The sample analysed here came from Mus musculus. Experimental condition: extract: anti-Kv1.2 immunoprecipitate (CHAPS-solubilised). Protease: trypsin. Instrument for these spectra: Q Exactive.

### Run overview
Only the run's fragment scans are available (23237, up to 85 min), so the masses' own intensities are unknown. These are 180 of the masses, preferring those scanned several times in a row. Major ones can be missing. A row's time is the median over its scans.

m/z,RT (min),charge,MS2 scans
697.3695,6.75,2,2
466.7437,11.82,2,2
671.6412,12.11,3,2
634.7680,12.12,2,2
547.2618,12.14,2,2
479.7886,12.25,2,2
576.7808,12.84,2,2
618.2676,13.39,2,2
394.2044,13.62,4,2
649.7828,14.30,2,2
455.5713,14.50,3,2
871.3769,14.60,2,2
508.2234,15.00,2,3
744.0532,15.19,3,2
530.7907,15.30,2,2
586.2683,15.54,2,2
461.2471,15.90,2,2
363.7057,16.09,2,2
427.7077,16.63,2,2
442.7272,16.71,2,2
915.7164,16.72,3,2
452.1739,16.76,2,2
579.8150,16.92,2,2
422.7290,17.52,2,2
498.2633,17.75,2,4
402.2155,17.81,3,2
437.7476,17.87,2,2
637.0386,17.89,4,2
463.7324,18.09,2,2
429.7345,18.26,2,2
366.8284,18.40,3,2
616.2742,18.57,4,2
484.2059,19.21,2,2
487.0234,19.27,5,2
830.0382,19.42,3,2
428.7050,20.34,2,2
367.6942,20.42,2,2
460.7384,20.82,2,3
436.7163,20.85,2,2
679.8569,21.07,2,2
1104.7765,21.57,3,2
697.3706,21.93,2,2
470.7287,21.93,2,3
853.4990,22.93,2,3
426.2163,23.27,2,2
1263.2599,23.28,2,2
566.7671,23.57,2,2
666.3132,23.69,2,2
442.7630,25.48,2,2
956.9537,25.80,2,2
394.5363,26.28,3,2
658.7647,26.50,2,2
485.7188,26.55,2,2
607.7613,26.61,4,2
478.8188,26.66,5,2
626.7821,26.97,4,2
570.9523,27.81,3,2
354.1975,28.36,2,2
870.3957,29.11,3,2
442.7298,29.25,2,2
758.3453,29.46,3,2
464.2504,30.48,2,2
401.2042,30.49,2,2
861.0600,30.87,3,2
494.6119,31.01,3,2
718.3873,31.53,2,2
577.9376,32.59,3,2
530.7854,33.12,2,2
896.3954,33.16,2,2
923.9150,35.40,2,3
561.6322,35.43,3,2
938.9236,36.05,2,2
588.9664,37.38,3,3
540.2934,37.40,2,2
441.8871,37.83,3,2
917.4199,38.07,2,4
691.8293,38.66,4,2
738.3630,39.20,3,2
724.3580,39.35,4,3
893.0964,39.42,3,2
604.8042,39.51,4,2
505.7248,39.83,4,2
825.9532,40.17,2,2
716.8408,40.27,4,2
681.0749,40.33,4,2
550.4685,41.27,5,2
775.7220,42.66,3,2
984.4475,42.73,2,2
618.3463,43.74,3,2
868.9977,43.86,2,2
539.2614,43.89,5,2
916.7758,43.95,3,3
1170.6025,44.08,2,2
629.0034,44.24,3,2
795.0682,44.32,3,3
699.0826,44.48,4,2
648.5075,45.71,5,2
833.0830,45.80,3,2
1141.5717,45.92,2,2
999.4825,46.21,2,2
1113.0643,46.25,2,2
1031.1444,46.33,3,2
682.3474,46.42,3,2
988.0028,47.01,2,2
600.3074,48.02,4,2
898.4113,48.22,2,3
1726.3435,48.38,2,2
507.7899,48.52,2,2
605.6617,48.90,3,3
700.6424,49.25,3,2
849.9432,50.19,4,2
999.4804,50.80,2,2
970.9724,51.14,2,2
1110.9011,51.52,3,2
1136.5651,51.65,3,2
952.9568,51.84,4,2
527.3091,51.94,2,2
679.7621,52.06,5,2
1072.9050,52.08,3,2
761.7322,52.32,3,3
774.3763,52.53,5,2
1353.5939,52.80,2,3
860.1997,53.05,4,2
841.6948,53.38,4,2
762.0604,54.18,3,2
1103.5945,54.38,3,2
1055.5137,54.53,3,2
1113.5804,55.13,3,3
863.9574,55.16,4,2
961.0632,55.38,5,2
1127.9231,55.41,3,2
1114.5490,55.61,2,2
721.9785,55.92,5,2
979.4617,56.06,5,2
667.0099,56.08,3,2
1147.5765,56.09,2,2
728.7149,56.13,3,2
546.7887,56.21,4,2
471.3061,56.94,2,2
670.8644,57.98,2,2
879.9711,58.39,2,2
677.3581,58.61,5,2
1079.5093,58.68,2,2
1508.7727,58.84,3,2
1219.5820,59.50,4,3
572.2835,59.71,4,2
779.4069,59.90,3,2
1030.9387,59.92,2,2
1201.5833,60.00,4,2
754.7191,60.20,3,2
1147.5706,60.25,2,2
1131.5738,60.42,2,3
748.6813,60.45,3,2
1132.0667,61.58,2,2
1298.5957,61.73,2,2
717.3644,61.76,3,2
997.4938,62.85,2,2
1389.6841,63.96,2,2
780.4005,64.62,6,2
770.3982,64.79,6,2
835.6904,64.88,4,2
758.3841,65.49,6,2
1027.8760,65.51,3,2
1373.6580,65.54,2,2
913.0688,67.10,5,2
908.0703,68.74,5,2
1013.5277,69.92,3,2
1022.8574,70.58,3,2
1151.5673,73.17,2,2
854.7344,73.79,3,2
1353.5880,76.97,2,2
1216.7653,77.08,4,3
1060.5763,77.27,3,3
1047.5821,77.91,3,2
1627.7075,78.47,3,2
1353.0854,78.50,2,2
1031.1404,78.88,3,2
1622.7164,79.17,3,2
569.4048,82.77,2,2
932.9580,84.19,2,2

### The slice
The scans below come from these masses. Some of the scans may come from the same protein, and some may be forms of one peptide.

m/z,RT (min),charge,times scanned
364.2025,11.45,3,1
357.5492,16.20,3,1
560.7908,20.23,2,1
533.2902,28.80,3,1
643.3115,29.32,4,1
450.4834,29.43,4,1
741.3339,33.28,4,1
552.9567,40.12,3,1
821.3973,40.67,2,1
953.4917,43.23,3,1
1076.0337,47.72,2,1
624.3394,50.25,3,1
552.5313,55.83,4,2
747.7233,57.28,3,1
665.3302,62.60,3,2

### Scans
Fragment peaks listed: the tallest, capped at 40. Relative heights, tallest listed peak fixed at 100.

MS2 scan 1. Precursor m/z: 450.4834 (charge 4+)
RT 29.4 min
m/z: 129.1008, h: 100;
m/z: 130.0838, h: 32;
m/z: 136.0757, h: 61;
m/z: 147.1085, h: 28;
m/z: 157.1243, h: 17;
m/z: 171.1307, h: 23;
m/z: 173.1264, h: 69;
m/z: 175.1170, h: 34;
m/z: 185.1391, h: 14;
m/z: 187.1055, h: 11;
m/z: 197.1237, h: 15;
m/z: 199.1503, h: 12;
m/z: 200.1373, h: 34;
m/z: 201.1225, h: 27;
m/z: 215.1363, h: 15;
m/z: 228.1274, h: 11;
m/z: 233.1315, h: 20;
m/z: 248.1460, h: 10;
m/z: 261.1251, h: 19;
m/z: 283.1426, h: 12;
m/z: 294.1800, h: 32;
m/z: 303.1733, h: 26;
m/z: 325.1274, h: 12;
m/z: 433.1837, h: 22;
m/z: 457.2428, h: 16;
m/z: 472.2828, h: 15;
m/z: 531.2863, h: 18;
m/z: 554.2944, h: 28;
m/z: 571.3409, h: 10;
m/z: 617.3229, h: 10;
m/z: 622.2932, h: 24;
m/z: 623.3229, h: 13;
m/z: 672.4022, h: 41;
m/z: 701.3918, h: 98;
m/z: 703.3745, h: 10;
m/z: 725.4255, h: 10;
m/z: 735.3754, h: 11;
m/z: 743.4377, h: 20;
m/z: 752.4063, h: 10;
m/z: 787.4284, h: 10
Putative peptide: QRPAE(+57.02)IKDYSPYFK
Estimated probability: 0.25
Next best: (+57.02)-QRPAEIKDYSPYFK (0.05)
The doubt is over which residue is modified.
Marked peaks, assuming the first:
* 129.1008 = y1-H2O
* 136.0757 = imm(Y)
* 294.1800 = y2
* 130.0838 = y1-NH3
* 554.2944 = y4
* 622.2932 = b5-NH3
* 457.2428 = y3
* 735.3754 = b6-NH3
* 752.4063 = b6

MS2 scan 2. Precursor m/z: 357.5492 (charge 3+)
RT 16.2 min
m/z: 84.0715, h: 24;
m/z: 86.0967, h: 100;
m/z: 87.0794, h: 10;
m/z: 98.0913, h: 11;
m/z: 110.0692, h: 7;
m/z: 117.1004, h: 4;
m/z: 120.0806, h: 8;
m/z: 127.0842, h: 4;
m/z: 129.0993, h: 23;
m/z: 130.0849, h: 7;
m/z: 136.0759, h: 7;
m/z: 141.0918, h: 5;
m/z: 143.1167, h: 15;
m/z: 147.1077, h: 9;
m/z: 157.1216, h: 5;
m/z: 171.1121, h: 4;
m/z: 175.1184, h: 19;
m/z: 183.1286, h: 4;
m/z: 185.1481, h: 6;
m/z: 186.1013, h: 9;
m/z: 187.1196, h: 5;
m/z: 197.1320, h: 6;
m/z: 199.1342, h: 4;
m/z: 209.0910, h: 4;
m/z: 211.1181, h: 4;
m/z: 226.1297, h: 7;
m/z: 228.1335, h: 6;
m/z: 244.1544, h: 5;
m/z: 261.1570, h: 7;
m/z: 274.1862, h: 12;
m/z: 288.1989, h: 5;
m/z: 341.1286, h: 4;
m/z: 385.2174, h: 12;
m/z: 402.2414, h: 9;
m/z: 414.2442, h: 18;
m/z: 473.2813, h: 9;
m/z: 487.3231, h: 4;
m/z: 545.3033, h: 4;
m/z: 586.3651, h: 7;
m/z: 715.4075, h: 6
Putative peptide: INKELANIR
Estimated probability: 0.99
Marked peaks:
* 86.0967 = imm(L/I)
* 175.1184 = y1
* 385.2174 = y3-NH3
* 473.2813 = y4
* 402.2414 = y3
* 586.3651 = y5
* 715.4075 = y6
* 228.1335 = b2
* 288.1989 = y2

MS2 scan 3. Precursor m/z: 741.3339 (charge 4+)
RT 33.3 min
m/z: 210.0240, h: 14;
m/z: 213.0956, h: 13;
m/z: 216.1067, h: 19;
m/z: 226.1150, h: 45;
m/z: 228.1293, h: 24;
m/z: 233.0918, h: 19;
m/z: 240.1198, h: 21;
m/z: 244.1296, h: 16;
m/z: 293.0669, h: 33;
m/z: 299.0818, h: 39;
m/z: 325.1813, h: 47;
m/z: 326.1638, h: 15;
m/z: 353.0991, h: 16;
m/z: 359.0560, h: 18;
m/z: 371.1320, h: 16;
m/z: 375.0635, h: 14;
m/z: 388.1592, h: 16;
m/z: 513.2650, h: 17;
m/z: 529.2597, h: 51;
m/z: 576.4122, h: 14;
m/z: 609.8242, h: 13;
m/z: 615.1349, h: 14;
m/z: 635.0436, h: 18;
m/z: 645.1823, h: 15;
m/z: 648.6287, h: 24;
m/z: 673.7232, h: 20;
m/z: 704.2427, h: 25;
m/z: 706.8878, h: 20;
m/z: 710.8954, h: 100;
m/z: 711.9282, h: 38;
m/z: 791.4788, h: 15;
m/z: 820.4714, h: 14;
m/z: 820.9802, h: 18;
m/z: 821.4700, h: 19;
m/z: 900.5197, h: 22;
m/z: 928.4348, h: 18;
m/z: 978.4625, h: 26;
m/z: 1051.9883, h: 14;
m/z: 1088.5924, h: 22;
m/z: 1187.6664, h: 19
Putative peptide: SNWEAGNTFTC(+57.02)SVLHEGLH(+57.02)NHHTEK
Estimated probability: 0.05
Next best: SNWEAGNTFTC(+57.02)SVLHEGLHNHH(+57.02)TEK (0.05); SNWEAGNTFTC(+57.02)SVLHEGLHNH(+57.02)HTEK (0.05); SNWEAGNTFTC(+57.02)SVLHE(+57.02)GLHNHHTEK (0.05)
The doubt is over which residue is modified.
Marked peaks, assuming the first:
* 978.4625 = y16²⁺
* 371.1320 = b3-NH3
* 388.1592 = b3
* 326.1638 = y5²⁺
* 1051.9883 = y17²⁺

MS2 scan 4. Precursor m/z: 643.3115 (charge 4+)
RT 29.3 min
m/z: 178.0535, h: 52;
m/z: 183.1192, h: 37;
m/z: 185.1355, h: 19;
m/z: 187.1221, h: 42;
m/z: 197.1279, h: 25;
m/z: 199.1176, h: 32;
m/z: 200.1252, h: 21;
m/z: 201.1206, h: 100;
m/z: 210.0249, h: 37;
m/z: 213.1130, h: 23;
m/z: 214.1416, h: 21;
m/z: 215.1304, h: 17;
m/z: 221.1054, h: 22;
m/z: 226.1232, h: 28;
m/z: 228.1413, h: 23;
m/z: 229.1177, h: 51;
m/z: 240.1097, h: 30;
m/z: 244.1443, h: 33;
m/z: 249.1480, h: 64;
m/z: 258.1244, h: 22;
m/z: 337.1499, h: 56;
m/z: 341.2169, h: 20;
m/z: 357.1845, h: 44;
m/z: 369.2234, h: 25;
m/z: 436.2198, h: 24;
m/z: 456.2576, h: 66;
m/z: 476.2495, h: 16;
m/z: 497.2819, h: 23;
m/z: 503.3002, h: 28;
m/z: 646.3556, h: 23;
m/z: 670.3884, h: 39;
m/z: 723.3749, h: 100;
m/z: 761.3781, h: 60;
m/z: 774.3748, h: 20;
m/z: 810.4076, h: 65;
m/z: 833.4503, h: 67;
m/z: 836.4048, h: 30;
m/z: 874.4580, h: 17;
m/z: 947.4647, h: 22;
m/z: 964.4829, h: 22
Putative peptide: VEQLSSGLEHDNLEAHSPEQPPR with an M+1 precursor
Estimated probability: 0.55
Next best: VEQLSSGLEHDN(+0.98)LEAHSPEQPPR (0.20); VEQ(+0.98)LSSGLEHDNLEAHSPEQPPR (0.10)
Marked peaks, assuming the first:
* 723.3749 = y6
* 201.1206 = a2
* 810.4076 = y7
* 229.1177 = b2
* 369.2234 = y3
* 497.2819 = y4
* 947.4647 = y8

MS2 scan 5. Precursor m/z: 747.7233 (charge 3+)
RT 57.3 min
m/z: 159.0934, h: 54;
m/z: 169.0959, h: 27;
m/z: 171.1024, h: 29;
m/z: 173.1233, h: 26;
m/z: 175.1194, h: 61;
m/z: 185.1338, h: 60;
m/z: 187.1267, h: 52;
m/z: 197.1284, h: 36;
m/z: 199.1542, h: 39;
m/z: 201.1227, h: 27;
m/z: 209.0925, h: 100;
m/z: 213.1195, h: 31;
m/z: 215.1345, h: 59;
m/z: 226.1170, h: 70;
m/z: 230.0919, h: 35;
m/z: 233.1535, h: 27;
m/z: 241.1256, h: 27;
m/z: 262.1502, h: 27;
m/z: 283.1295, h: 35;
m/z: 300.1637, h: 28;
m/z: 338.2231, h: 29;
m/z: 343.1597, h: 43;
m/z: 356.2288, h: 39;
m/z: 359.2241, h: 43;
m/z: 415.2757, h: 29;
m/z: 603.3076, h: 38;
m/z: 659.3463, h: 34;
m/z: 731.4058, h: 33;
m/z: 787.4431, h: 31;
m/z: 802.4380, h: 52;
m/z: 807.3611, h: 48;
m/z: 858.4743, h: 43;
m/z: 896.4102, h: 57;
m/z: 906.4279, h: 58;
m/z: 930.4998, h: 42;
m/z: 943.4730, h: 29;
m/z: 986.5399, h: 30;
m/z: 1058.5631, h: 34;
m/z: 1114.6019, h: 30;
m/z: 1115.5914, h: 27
Putative peptide: NKLNDLED(+57.02)ALQQAKEDLAR
Estimated probability: 0.10
Next best: NKLNDLE(+57.02)DALQQAKEDLAR (0.10); NKLND(+57.02)LEDALQQAKEDLAR (0.10)
The doubt is over which residue is modified.
Marked peaks, assuming the first:
* 226.1170 = b2-NH3
* 175.1194 = y1
* 802.4380 = y7
* 343.1597 = internal-LND
* 930.4998 = y8
* 356.2288 = b3
* 603.3076 = y5
* 1058.5631 = y9
* 731.4058 = y6
* 943.4730 = y16²⁺
* 338.2231 = b3-H2O

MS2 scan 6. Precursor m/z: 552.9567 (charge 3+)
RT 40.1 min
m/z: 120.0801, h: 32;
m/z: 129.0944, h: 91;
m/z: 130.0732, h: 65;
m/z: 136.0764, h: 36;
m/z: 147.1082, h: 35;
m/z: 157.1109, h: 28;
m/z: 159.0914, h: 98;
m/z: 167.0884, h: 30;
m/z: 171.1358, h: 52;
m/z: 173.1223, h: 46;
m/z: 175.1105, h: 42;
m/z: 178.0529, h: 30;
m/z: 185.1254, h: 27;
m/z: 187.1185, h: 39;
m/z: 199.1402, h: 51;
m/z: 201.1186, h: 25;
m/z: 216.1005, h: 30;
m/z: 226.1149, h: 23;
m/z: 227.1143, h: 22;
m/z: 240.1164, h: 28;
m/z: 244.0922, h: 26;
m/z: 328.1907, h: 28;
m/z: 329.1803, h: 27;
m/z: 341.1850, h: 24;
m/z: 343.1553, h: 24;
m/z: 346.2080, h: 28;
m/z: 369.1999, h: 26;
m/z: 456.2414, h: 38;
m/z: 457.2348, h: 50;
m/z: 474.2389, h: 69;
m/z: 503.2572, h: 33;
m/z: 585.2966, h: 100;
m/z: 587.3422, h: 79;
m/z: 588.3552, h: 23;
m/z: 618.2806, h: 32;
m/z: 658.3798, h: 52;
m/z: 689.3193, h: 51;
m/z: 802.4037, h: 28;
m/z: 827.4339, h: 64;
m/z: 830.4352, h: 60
Putative peptide: NKLNDLED(+57.02)ALQQAK
Estimated probability: 0.40
Marked peaks:
* 585.2966 = b5
* 587.3422 = y5
* 827.4339 = b7
* 830.4352 = y7
* 658.3798 = y6
* 457.2348 = y4-NH3
* 456.2414 = internal-LNDL
* 346.2080 = y3
* 329.1803 = y3-NH3
* 341.1850 = b6-NH3²⁺
* 226.1149 = b2-NH3

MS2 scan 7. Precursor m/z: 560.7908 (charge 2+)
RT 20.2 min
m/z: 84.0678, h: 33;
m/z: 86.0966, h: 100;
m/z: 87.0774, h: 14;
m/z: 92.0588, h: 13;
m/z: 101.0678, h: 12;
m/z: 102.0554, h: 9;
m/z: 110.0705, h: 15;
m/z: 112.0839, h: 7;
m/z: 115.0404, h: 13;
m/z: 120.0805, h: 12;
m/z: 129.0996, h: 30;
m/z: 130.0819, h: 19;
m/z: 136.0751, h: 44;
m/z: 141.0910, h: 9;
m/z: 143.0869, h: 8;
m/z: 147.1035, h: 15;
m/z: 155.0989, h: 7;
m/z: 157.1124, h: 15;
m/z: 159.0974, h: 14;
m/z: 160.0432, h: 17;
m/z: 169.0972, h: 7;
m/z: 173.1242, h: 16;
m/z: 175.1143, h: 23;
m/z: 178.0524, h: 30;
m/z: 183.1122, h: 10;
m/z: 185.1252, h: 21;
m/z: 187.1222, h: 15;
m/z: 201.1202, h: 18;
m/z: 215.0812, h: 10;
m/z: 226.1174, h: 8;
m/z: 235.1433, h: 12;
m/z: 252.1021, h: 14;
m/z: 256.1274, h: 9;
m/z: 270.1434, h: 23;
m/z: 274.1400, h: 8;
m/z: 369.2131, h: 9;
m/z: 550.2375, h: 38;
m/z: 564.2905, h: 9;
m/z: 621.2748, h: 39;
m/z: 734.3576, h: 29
Putative peptide: ISSVLAGGSC(+57.02)R(+14.02)
Estimated probability: 0.30
Marked peaks:
* 86.0966 = imm(L/I)
* 621.2748 = y6
* 550.2375 = y5
* 734.3576 = y7
* 270.1434 = b3-H2O
* 201.1202 = b2
* 183.1122 = b2-H2O
* 369.2131 = b4-H2O
* 256.1274 = internal-SSV-H2O
* 274.1400 = internal-SSV

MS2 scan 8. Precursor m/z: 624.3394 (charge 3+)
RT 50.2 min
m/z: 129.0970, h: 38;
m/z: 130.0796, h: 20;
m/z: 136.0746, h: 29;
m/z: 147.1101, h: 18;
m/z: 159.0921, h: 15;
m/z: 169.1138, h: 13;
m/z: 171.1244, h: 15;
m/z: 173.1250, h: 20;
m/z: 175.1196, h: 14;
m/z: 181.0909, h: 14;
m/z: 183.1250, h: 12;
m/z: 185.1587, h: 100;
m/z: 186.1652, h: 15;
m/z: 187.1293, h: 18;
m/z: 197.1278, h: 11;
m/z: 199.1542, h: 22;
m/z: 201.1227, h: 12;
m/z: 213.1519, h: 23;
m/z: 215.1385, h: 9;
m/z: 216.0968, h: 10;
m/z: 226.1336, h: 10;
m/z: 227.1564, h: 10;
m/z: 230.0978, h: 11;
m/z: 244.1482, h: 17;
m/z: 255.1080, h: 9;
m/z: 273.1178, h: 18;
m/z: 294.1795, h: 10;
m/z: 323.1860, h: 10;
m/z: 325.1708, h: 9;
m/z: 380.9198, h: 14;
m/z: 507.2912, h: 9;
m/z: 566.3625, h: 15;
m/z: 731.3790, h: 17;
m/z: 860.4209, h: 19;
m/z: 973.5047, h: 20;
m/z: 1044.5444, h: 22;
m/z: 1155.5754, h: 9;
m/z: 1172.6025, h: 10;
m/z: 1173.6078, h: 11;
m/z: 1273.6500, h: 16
Putative peptide: LVGSQLTQALESHAAAFK
Estimated probability: 0.99
Marked peaks:
* 1044.5444 = y10
* 973.5047 = y9
* 860.4209 = y8
* 273.1178 = internal-GSQ
* 147.1101 = y1
* 731.3790 = y7
* 1273.6500 = y12
* 1173.6078 = y11 isotope
* 1172.6025 = y11
* 294.1795 = y2
* 255.1080 = internal-GSQ-H2O
* 507.2912 = y5
* 1155.5754 = y11-NH3

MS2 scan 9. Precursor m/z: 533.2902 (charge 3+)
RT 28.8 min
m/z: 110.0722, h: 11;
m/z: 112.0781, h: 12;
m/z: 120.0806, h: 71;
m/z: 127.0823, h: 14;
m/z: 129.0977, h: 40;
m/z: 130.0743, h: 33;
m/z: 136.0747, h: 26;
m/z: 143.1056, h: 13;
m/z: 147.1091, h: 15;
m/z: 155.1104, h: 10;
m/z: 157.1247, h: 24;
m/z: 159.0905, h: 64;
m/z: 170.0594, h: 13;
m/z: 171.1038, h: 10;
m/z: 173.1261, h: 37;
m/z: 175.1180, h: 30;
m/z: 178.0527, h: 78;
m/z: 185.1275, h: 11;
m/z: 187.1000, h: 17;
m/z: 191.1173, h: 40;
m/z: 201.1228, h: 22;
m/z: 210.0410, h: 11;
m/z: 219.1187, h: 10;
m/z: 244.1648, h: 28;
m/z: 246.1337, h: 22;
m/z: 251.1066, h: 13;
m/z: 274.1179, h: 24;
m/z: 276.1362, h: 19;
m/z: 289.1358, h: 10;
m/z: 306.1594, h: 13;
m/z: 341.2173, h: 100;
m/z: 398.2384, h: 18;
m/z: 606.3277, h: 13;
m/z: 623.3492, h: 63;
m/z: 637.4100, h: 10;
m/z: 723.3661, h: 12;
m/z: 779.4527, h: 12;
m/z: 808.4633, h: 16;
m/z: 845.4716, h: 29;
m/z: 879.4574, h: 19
Putative peptide: LSWFQQK(+57.02)PGQPPK
Estimated probability: 0.90
Marked peaks:
* 341.2173 = y3
* 120.0806 = imm(F)
* 159.0905 = imm(W)
* 623.3492 = y6
* 173.1261 = a2
* 244.1648 = y2
* 274.1179 = internal-SW
* 201.1228 = b2
* 808.4633 = y7
* 606.3277 = y10²⁺

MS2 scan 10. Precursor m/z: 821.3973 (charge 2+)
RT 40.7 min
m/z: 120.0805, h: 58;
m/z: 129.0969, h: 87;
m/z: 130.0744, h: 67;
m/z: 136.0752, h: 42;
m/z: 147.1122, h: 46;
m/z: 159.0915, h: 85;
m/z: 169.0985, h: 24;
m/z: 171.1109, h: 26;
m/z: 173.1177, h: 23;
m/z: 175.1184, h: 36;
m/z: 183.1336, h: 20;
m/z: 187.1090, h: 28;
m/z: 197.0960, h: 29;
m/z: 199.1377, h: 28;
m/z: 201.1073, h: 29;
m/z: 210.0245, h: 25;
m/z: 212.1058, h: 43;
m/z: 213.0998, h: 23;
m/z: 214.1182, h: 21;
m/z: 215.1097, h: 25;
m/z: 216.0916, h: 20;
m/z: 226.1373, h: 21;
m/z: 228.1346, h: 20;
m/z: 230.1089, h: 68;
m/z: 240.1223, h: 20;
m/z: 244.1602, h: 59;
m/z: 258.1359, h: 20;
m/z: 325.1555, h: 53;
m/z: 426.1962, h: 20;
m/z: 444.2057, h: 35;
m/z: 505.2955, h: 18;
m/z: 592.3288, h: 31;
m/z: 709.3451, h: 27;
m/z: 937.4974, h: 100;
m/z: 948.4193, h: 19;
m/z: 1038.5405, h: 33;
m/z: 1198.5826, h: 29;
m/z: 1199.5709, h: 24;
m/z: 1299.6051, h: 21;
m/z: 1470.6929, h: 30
Putative peptide: (+42.01)-ATQTC(+57.02)TPTFSTGSIK
Estimated probability: 0.99
Marked peaks:
* 937.4974 = y9
* 120.0805 = imm(F)
* 325.1555 = b3-H2O
* 147.1122 = y1
* 444.2057 = b4
* 1038.5405 = y10
* 592.3288 = y6
* 1198.5826 = y11
* 187.1090 = a2
* 1299.6051 = y12
* 426.1962 = b4-H2O
* 505.2955 = y5

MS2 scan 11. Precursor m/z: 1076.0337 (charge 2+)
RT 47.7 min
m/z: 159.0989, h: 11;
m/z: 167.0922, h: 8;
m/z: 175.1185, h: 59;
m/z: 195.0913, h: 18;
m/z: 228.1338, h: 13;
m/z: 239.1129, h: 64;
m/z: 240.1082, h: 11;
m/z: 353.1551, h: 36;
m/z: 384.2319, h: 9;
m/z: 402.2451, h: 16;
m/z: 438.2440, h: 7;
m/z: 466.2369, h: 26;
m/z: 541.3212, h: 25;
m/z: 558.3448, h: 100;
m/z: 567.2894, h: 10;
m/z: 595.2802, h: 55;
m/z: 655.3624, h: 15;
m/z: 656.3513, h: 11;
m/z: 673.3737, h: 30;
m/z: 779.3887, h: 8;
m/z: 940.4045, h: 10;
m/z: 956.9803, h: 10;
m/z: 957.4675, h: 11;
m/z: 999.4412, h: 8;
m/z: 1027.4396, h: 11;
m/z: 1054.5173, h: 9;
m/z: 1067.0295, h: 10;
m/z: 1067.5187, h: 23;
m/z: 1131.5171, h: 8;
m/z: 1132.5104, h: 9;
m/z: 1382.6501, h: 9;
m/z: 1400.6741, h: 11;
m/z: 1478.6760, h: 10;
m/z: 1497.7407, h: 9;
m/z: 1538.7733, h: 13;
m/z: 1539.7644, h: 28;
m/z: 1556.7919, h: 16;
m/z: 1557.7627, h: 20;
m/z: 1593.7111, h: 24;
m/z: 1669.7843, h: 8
Putative peptide: THNLEPYFESFIN(+0.98)NLRR
Estimated probability: 0.99
Marked peaks:
* 558.3448 = y4
* 239.1129 = b2
* 175.1185 = y1
* 595.2802 = b5
* 353.1551 = b3
* 673.3737 = y5
* 1539.7644 = y12-NH3
* 466.2369 = b4
* 541.3212 = y4-NH3
* 1593.7111 = b13
* 1067.5187 = p-NH3²⁺
* 1556.7919 = y12
* 228.1338 = internal-NL
* 1538.7733 = y12-H2O
* 656.3513 = y5-NH3
* 1067.0295 = p-H2O²⁺
* 1478.6760 = b12
* 567.2894 = a5
* 956.9803 = y15²⁺
* 384.2319 = internal-NLR
* 1131.5171 = b9
* 438.2440 = a4

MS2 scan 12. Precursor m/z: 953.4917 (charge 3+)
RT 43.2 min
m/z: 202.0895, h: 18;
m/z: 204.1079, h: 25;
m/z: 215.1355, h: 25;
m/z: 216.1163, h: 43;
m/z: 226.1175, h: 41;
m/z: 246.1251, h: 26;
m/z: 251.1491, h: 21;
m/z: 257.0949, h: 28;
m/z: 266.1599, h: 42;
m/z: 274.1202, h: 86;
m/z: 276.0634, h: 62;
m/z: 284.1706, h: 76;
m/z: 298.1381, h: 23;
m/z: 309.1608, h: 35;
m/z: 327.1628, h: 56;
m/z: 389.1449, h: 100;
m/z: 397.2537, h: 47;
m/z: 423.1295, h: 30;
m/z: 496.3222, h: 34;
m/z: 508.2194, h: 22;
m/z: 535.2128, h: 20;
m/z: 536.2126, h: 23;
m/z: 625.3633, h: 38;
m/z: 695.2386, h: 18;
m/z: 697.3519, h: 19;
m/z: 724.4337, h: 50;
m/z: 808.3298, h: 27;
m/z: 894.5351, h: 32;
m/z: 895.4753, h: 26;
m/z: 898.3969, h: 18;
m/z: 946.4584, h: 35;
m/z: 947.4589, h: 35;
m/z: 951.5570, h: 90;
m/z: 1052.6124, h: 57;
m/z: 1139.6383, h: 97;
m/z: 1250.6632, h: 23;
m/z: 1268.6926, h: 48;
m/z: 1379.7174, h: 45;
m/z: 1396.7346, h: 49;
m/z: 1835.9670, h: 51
Putative peptide: IC(+57.02)DFSNASKPQTIQESTGGIVEVLHK
Estimated probability: 0.99
Marked peaks:
* 389.1449 = b3
* 1139.6383 = y11
* 951.5570 = y9
* 274.1202 = b2
* 284.1706 = y2
* 276.0634 = internal-C(+57.02)D
* 1052.6124 = y10
* 327.1628 = internal-PQT
* 1835.9670 = y17
* 724.4337 = y6
* 1396.7346 = y13
* 1268.6926 = y12
* 397.2537 = y3
* 1379.7174 = y13-NH3
* 266.1599 = y2-H2O
* 226.1175 = internal-PQ
* 625.3633 = y5
* 496.3222 = y4
* 894.5351 = y8
* 423.1295 = internal-C(+57.02)DF
* 808.3298 = b7
* 246.1251 = a2
* 536.2126 = b4
* 1250.6632 = y12-H2O
* 508.2194 = a4
* 251.1491 = internal-LH
* 697.3519 = internal-PQTIQE

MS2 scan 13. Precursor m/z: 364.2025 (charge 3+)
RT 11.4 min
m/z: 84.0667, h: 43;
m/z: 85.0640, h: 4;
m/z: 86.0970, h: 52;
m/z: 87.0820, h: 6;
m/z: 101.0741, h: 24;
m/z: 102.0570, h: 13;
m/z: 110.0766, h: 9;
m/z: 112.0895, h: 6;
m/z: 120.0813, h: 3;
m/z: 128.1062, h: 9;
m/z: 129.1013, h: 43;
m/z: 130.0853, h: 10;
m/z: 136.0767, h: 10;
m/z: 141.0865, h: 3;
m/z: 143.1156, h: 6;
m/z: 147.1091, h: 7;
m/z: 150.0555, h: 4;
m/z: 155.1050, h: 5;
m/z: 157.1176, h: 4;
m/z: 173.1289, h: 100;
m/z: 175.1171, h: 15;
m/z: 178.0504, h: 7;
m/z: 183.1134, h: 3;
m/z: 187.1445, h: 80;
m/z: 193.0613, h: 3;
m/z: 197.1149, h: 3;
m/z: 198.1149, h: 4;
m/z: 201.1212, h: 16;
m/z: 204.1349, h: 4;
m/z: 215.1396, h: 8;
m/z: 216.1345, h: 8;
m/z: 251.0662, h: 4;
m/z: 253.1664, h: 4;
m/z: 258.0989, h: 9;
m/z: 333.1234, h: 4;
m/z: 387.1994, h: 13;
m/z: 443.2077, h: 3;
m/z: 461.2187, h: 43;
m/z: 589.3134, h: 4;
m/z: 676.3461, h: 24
Putative peptide: TVTISKPC(+57.02)GK
Estimated probability: 0.99
Marked peaks:
* 173.1289 = a2
* 187.1445 = internal-TI-CO
* 86.0970 = imm(L/I)
* 129.1013 = y1-H2O
* 461.2187 = y4
* 676.3461 = y6
* 201.1212 = b2
* 130.0853 = y1-NH3
* 216.1345 = internal-SK
* 215.1396 = internal-TI
* 589.3134 = y5
* 204.1349 = y2
* 443.2077 = y4-H2O
* 183.1134 = b2-H2O

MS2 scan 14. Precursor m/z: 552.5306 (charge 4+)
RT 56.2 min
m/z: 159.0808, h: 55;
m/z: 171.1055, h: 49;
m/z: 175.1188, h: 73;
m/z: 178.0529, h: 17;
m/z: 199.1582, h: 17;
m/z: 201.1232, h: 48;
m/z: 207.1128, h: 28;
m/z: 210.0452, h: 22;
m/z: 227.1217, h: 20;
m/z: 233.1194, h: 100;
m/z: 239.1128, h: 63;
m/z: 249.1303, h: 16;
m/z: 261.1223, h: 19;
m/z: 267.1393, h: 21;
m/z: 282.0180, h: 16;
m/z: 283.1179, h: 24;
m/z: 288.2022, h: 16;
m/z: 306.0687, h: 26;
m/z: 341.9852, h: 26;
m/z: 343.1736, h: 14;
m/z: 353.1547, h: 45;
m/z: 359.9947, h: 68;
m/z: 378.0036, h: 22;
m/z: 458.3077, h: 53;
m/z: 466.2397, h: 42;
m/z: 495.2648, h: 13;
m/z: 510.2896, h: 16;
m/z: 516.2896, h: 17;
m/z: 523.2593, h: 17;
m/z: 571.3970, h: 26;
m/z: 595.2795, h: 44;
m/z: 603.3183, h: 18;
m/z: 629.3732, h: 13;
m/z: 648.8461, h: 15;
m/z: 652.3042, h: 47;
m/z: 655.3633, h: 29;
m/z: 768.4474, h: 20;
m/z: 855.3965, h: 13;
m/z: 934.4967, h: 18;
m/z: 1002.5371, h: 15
Against scan 11, the neutral mass is about 56.04 Da heavier. Shared peaks include scan 11's b2, b3, b4, b5 and y1.
Putative peptide: THNLEPYFE(+57.02)SFINNLRR
Estimated probability: 0.90
Marked peaks:
* 175.1188 = y1
* 239.1128 = b2
* 353.1547 = b3
* 595.2795 = b5
* 466.2397 = b4
* 655.3633 = y5-NH3
* 768.4474 = y6-NH3
* 603.3183 = y9²⁺
* 510.2896 = y8²⁺
* 1002.5371 = y8-NH3
* 855.3965 = b7

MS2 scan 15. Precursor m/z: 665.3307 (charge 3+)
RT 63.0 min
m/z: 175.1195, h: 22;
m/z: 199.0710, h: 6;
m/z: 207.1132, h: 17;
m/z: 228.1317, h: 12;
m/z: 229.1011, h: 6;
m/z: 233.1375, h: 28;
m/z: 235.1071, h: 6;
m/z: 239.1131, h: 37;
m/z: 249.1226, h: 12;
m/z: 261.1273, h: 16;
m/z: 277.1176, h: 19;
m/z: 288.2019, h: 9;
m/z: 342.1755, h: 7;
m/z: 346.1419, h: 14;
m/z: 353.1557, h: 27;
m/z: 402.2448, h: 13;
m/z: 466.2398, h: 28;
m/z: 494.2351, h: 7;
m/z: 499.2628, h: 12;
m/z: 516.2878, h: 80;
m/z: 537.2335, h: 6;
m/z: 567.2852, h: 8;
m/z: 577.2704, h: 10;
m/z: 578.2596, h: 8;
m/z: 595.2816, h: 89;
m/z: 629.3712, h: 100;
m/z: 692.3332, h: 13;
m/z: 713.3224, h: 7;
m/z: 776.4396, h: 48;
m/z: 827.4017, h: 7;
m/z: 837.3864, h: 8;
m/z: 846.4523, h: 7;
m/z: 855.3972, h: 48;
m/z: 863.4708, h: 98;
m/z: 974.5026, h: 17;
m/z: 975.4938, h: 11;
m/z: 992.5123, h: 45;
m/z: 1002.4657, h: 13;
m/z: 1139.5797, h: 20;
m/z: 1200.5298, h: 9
Against scan 14, this peptide measures about 213.12 Da lighter. The peaks in common include scan 14's b2, b3, b4, b5, b7 and y1.
Putative peptide: THNLEPYFESFINNLR
Estimated probability: 0.99
Marked peaks:
* 629.3712 = y5
* 863.4708 = y7
* 595.2816 = b5
* 516.2878 = y4
* 855.3972 = b7
* 776.4396 = y6
* 992.5123 = y8
* 239.1131 = b2
* 466.2398 = b4
* 353.1557 = b3
* 175.1195 = y1
* 1139.5797 = y9
* 277.1176 = internal-FE
* 207.1132 = internal-SF-CO
* 974.5026 = y8-H2O
* 692.3332 = b6
* 1002.4657 = b8
* 402.2448 = y3
* 249.1226 = internal-FE-CO
* 499.2628 = y4-NH3
* 228.1317 = internal-NL
* 975.4938 = y8-NH3
* 577.2704 = b5-H2O
* 288.2019 = y2
* 1200.5298 = b10-H2O
* 837.3864 = b7-H2O
* 578.2596 = b5-NH3
* 567.2852 = a5
* 827.4017 = a7
* 342.1755 = internal-INN
* 846.4523 = y7-NH3
* 494.2351 = internal-HNLE
* 235.1071 = internal-SF
* 537.2335 = internal-EPYF

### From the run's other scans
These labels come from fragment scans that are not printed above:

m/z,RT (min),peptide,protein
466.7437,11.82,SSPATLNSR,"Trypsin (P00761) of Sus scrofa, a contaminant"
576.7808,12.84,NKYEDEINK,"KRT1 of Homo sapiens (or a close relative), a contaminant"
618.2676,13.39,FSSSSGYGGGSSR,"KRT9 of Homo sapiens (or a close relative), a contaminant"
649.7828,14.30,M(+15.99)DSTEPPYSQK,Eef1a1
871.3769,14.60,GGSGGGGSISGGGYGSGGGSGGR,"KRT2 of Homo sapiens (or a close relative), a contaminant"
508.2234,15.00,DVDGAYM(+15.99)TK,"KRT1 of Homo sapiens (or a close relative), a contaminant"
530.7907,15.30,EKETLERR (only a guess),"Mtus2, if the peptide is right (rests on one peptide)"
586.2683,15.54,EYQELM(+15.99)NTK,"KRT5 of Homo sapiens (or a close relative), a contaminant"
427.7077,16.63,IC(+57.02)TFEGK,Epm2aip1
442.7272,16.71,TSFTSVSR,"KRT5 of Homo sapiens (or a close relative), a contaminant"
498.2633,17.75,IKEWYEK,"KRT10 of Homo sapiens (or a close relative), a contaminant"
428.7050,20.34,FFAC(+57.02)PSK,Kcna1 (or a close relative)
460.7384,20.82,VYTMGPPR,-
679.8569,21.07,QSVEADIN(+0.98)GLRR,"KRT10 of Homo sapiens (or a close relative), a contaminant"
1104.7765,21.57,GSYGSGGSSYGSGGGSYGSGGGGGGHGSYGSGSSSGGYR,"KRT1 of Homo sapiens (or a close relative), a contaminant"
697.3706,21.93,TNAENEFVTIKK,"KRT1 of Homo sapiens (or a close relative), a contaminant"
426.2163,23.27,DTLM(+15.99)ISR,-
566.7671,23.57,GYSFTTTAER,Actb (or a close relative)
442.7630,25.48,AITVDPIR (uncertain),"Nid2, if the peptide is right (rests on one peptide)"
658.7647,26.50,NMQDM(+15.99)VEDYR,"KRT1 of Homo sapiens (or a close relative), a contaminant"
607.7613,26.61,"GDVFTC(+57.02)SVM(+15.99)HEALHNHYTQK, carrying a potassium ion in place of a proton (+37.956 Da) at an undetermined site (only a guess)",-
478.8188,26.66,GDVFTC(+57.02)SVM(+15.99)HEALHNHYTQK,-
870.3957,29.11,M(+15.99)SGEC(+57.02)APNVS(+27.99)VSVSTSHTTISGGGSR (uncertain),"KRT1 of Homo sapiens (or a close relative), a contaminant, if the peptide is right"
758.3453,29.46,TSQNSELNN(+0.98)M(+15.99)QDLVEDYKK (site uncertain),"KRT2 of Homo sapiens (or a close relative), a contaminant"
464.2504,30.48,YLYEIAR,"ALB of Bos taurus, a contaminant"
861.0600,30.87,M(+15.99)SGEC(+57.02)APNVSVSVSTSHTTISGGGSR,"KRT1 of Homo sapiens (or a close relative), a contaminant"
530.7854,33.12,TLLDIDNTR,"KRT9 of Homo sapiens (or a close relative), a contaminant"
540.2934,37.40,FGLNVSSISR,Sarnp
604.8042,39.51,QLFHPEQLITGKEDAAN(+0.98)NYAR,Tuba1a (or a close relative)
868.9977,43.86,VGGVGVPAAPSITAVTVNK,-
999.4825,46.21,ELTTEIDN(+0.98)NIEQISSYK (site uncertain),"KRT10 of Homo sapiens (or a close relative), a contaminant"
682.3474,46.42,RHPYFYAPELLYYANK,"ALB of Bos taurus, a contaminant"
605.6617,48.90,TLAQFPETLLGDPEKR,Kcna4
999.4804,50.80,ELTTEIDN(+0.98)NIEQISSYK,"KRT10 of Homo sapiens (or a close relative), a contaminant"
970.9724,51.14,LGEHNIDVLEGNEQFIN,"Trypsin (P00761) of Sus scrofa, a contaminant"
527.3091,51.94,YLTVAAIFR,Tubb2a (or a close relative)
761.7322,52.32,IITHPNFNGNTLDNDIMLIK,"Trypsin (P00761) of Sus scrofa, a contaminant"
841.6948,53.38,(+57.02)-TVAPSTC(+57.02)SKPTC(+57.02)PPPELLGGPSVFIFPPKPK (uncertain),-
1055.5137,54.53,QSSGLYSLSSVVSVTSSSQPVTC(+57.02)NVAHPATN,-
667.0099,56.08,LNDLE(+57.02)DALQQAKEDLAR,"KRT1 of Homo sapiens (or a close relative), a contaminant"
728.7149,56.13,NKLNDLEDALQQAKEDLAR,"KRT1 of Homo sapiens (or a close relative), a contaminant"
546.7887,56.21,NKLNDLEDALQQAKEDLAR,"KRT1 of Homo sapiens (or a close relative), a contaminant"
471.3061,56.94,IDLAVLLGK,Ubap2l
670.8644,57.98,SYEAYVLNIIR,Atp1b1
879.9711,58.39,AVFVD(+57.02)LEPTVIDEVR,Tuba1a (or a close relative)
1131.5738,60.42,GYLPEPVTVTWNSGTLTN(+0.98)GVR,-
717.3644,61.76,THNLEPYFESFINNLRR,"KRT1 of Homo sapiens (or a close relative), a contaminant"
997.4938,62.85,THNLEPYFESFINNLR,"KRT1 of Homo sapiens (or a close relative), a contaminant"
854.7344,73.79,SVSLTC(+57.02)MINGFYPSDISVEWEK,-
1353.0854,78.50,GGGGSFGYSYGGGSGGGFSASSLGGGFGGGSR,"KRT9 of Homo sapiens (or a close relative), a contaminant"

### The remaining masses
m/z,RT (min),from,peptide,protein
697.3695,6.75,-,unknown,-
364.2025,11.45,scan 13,TVTISKPC(+57.02)GK,Ptn
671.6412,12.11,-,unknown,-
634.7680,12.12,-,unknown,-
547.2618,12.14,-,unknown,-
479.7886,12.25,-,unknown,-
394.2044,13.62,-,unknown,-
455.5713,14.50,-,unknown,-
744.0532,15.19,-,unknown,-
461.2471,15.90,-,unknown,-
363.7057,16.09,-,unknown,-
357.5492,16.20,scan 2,INKELANIR,Ap2a1 (or a close relative)
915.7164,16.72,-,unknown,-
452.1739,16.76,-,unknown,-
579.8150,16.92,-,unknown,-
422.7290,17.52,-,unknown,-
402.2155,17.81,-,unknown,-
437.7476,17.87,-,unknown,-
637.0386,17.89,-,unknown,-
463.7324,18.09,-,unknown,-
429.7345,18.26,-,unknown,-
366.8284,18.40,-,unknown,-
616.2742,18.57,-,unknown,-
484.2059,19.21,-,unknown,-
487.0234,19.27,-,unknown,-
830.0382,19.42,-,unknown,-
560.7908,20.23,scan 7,ISSVLAGGSC(+57.02)R(+14.02) (only a guess),"KRT14 of Homo sapiens (or a close relative), a contaminant, if the peptide is right"
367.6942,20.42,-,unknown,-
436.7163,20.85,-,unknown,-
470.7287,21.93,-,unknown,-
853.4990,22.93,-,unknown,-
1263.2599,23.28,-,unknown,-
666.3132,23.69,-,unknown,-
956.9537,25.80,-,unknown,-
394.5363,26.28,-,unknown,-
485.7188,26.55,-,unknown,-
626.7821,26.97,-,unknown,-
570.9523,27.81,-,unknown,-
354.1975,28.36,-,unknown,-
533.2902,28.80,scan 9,LSWFQQK(+57.02)PGQPPK,-
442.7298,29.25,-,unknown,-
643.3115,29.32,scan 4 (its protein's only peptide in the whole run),VEQLSSGLEHDNLEAHSPEQPPR with an M+1 precursor (modification uncertain),Pdxdc1 (rests on one peptide)
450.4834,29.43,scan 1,QRPAE(+57.02)IKDYSPYFK (only a guess),"KRT14 of Homo sapiens (or a close relative), a contaminant, if the peptide is right"
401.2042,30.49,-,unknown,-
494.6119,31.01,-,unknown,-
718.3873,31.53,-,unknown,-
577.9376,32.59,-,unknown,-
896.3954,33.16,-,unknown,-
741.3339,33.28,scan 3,SNWEAGNTFTC(+57.02)SVLHEGLH(+57.02)NHHTEK (only a guess),"Ighg1, if the peptide is right"
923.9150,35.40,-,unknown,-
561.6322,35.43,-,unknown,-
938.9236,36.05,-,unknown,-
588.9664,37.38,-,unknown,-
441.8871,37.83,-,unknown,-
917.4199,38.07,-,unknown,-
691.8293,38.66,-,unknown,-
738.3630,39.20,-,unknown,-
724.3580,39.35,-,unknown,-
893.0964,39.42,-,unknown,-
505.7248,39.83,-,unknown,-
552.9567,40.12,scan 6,NKLNDLED(+57.02)ALQQAK (only a guess),"KRT1 of Homo sapiens (or a close relative), a contaminant, if the peptide is right"
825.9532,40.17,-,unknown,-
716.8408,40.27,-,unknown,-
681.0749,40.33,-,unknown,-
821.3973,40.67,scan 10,(+42.01)-ATQTC(+57.02)TPTFSTGSIK,-
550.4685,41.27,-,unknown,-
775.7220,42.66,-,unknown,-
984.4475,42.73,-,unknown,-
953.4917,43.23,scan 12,IC(+57.02)DFSNASKPQTIQESTGGIVEVLHK,Hsd17b4
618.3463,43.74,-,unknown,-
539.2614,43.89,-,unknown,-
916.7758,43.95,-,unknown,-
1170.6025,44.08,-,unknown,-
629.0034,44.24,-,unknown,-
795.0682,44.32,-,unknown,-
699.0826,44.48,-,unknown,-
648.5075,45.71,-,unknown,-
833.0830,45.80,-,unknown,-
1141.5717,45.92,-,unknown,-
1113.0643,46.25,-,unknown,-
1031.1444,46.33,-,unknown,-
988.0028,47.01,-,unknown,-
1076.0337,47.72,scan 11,THNLEPYFESFIN(+0.98)NLRR,"KRT1 of Homo sapiens (or a close relative), a contaminant"
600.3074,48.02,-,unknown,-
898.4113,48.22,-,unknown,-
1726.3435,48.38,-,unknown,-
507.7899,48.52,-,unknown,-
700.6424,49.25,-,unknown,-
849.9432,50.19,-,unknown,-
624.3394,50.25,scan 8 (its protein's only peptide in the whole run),LVGSQLTQALESHAAAFK,Mogs (rests on one peptide)
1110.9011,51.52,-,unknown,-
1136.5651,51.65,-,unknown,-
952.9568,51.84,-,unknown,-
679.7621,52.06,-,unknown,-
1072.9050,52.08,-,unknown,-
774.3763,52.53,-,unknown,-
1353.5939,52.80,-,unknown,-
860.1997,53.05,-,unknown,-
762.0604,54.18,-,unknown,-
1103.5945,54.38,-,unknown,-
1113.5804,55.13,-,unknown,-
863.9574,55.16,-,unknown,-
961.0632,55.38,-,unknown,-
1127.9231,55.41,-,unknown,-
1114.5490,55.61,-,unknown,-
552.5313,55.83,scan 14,THNLEPYFE(+57.02)SFINNLRR,"KRT1 of Homo sapiens (or a close relative), a contaminant"
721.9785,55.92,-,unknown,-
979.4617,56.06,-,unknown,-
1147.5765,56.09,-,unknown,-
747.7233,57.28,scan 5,NKLNDLED(+57.02)ALQQAKEDLAR (only a guess),"KRT1 of Homo sapiens (or a close relative), a contaminant, if the peptide is right"
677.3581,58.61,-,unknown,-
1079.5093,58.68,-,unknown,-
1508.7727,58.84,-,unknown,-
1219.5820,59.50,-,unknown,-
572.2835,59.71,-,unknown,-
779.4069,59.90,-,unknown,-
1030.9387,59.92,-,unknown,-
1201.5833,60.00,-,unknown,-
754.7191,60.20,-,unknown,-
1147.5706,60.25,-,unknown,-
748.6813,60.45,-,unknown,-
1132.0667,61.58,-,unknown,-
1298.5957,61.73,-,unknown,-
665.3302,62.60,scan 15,THNLEPYFESFINNLR,"KRT1 of Homo sapiens (or a close relative), a contaminant"
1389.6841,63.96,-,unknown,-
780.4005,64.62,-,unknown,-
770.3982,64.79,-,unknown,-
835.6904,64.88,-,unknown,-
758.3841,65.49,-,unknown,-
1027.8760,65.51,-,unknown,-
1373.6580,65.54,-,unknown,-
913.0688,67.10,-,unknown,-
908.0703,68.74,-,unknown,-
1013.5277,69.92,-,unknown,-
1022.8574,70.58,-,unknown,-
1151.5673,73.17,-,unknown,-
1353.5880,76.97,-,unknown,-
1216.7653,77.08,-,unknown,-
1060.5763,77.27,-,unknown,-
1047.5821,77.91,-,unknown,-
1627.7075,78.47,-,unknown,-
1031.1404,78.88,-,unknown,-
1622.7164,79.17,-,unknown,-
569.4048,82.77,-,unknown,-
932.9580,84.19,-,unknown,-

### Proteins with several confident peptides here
- Scans 11, 14 and 15: 2 peptides of Keratin, type II cytoskeletal 1 (KRT1, P04264, Homo sapiens), a common contaminant. These scans cover residues 224-240 of its 644 residues. Scans 5 and 6 may belong here too.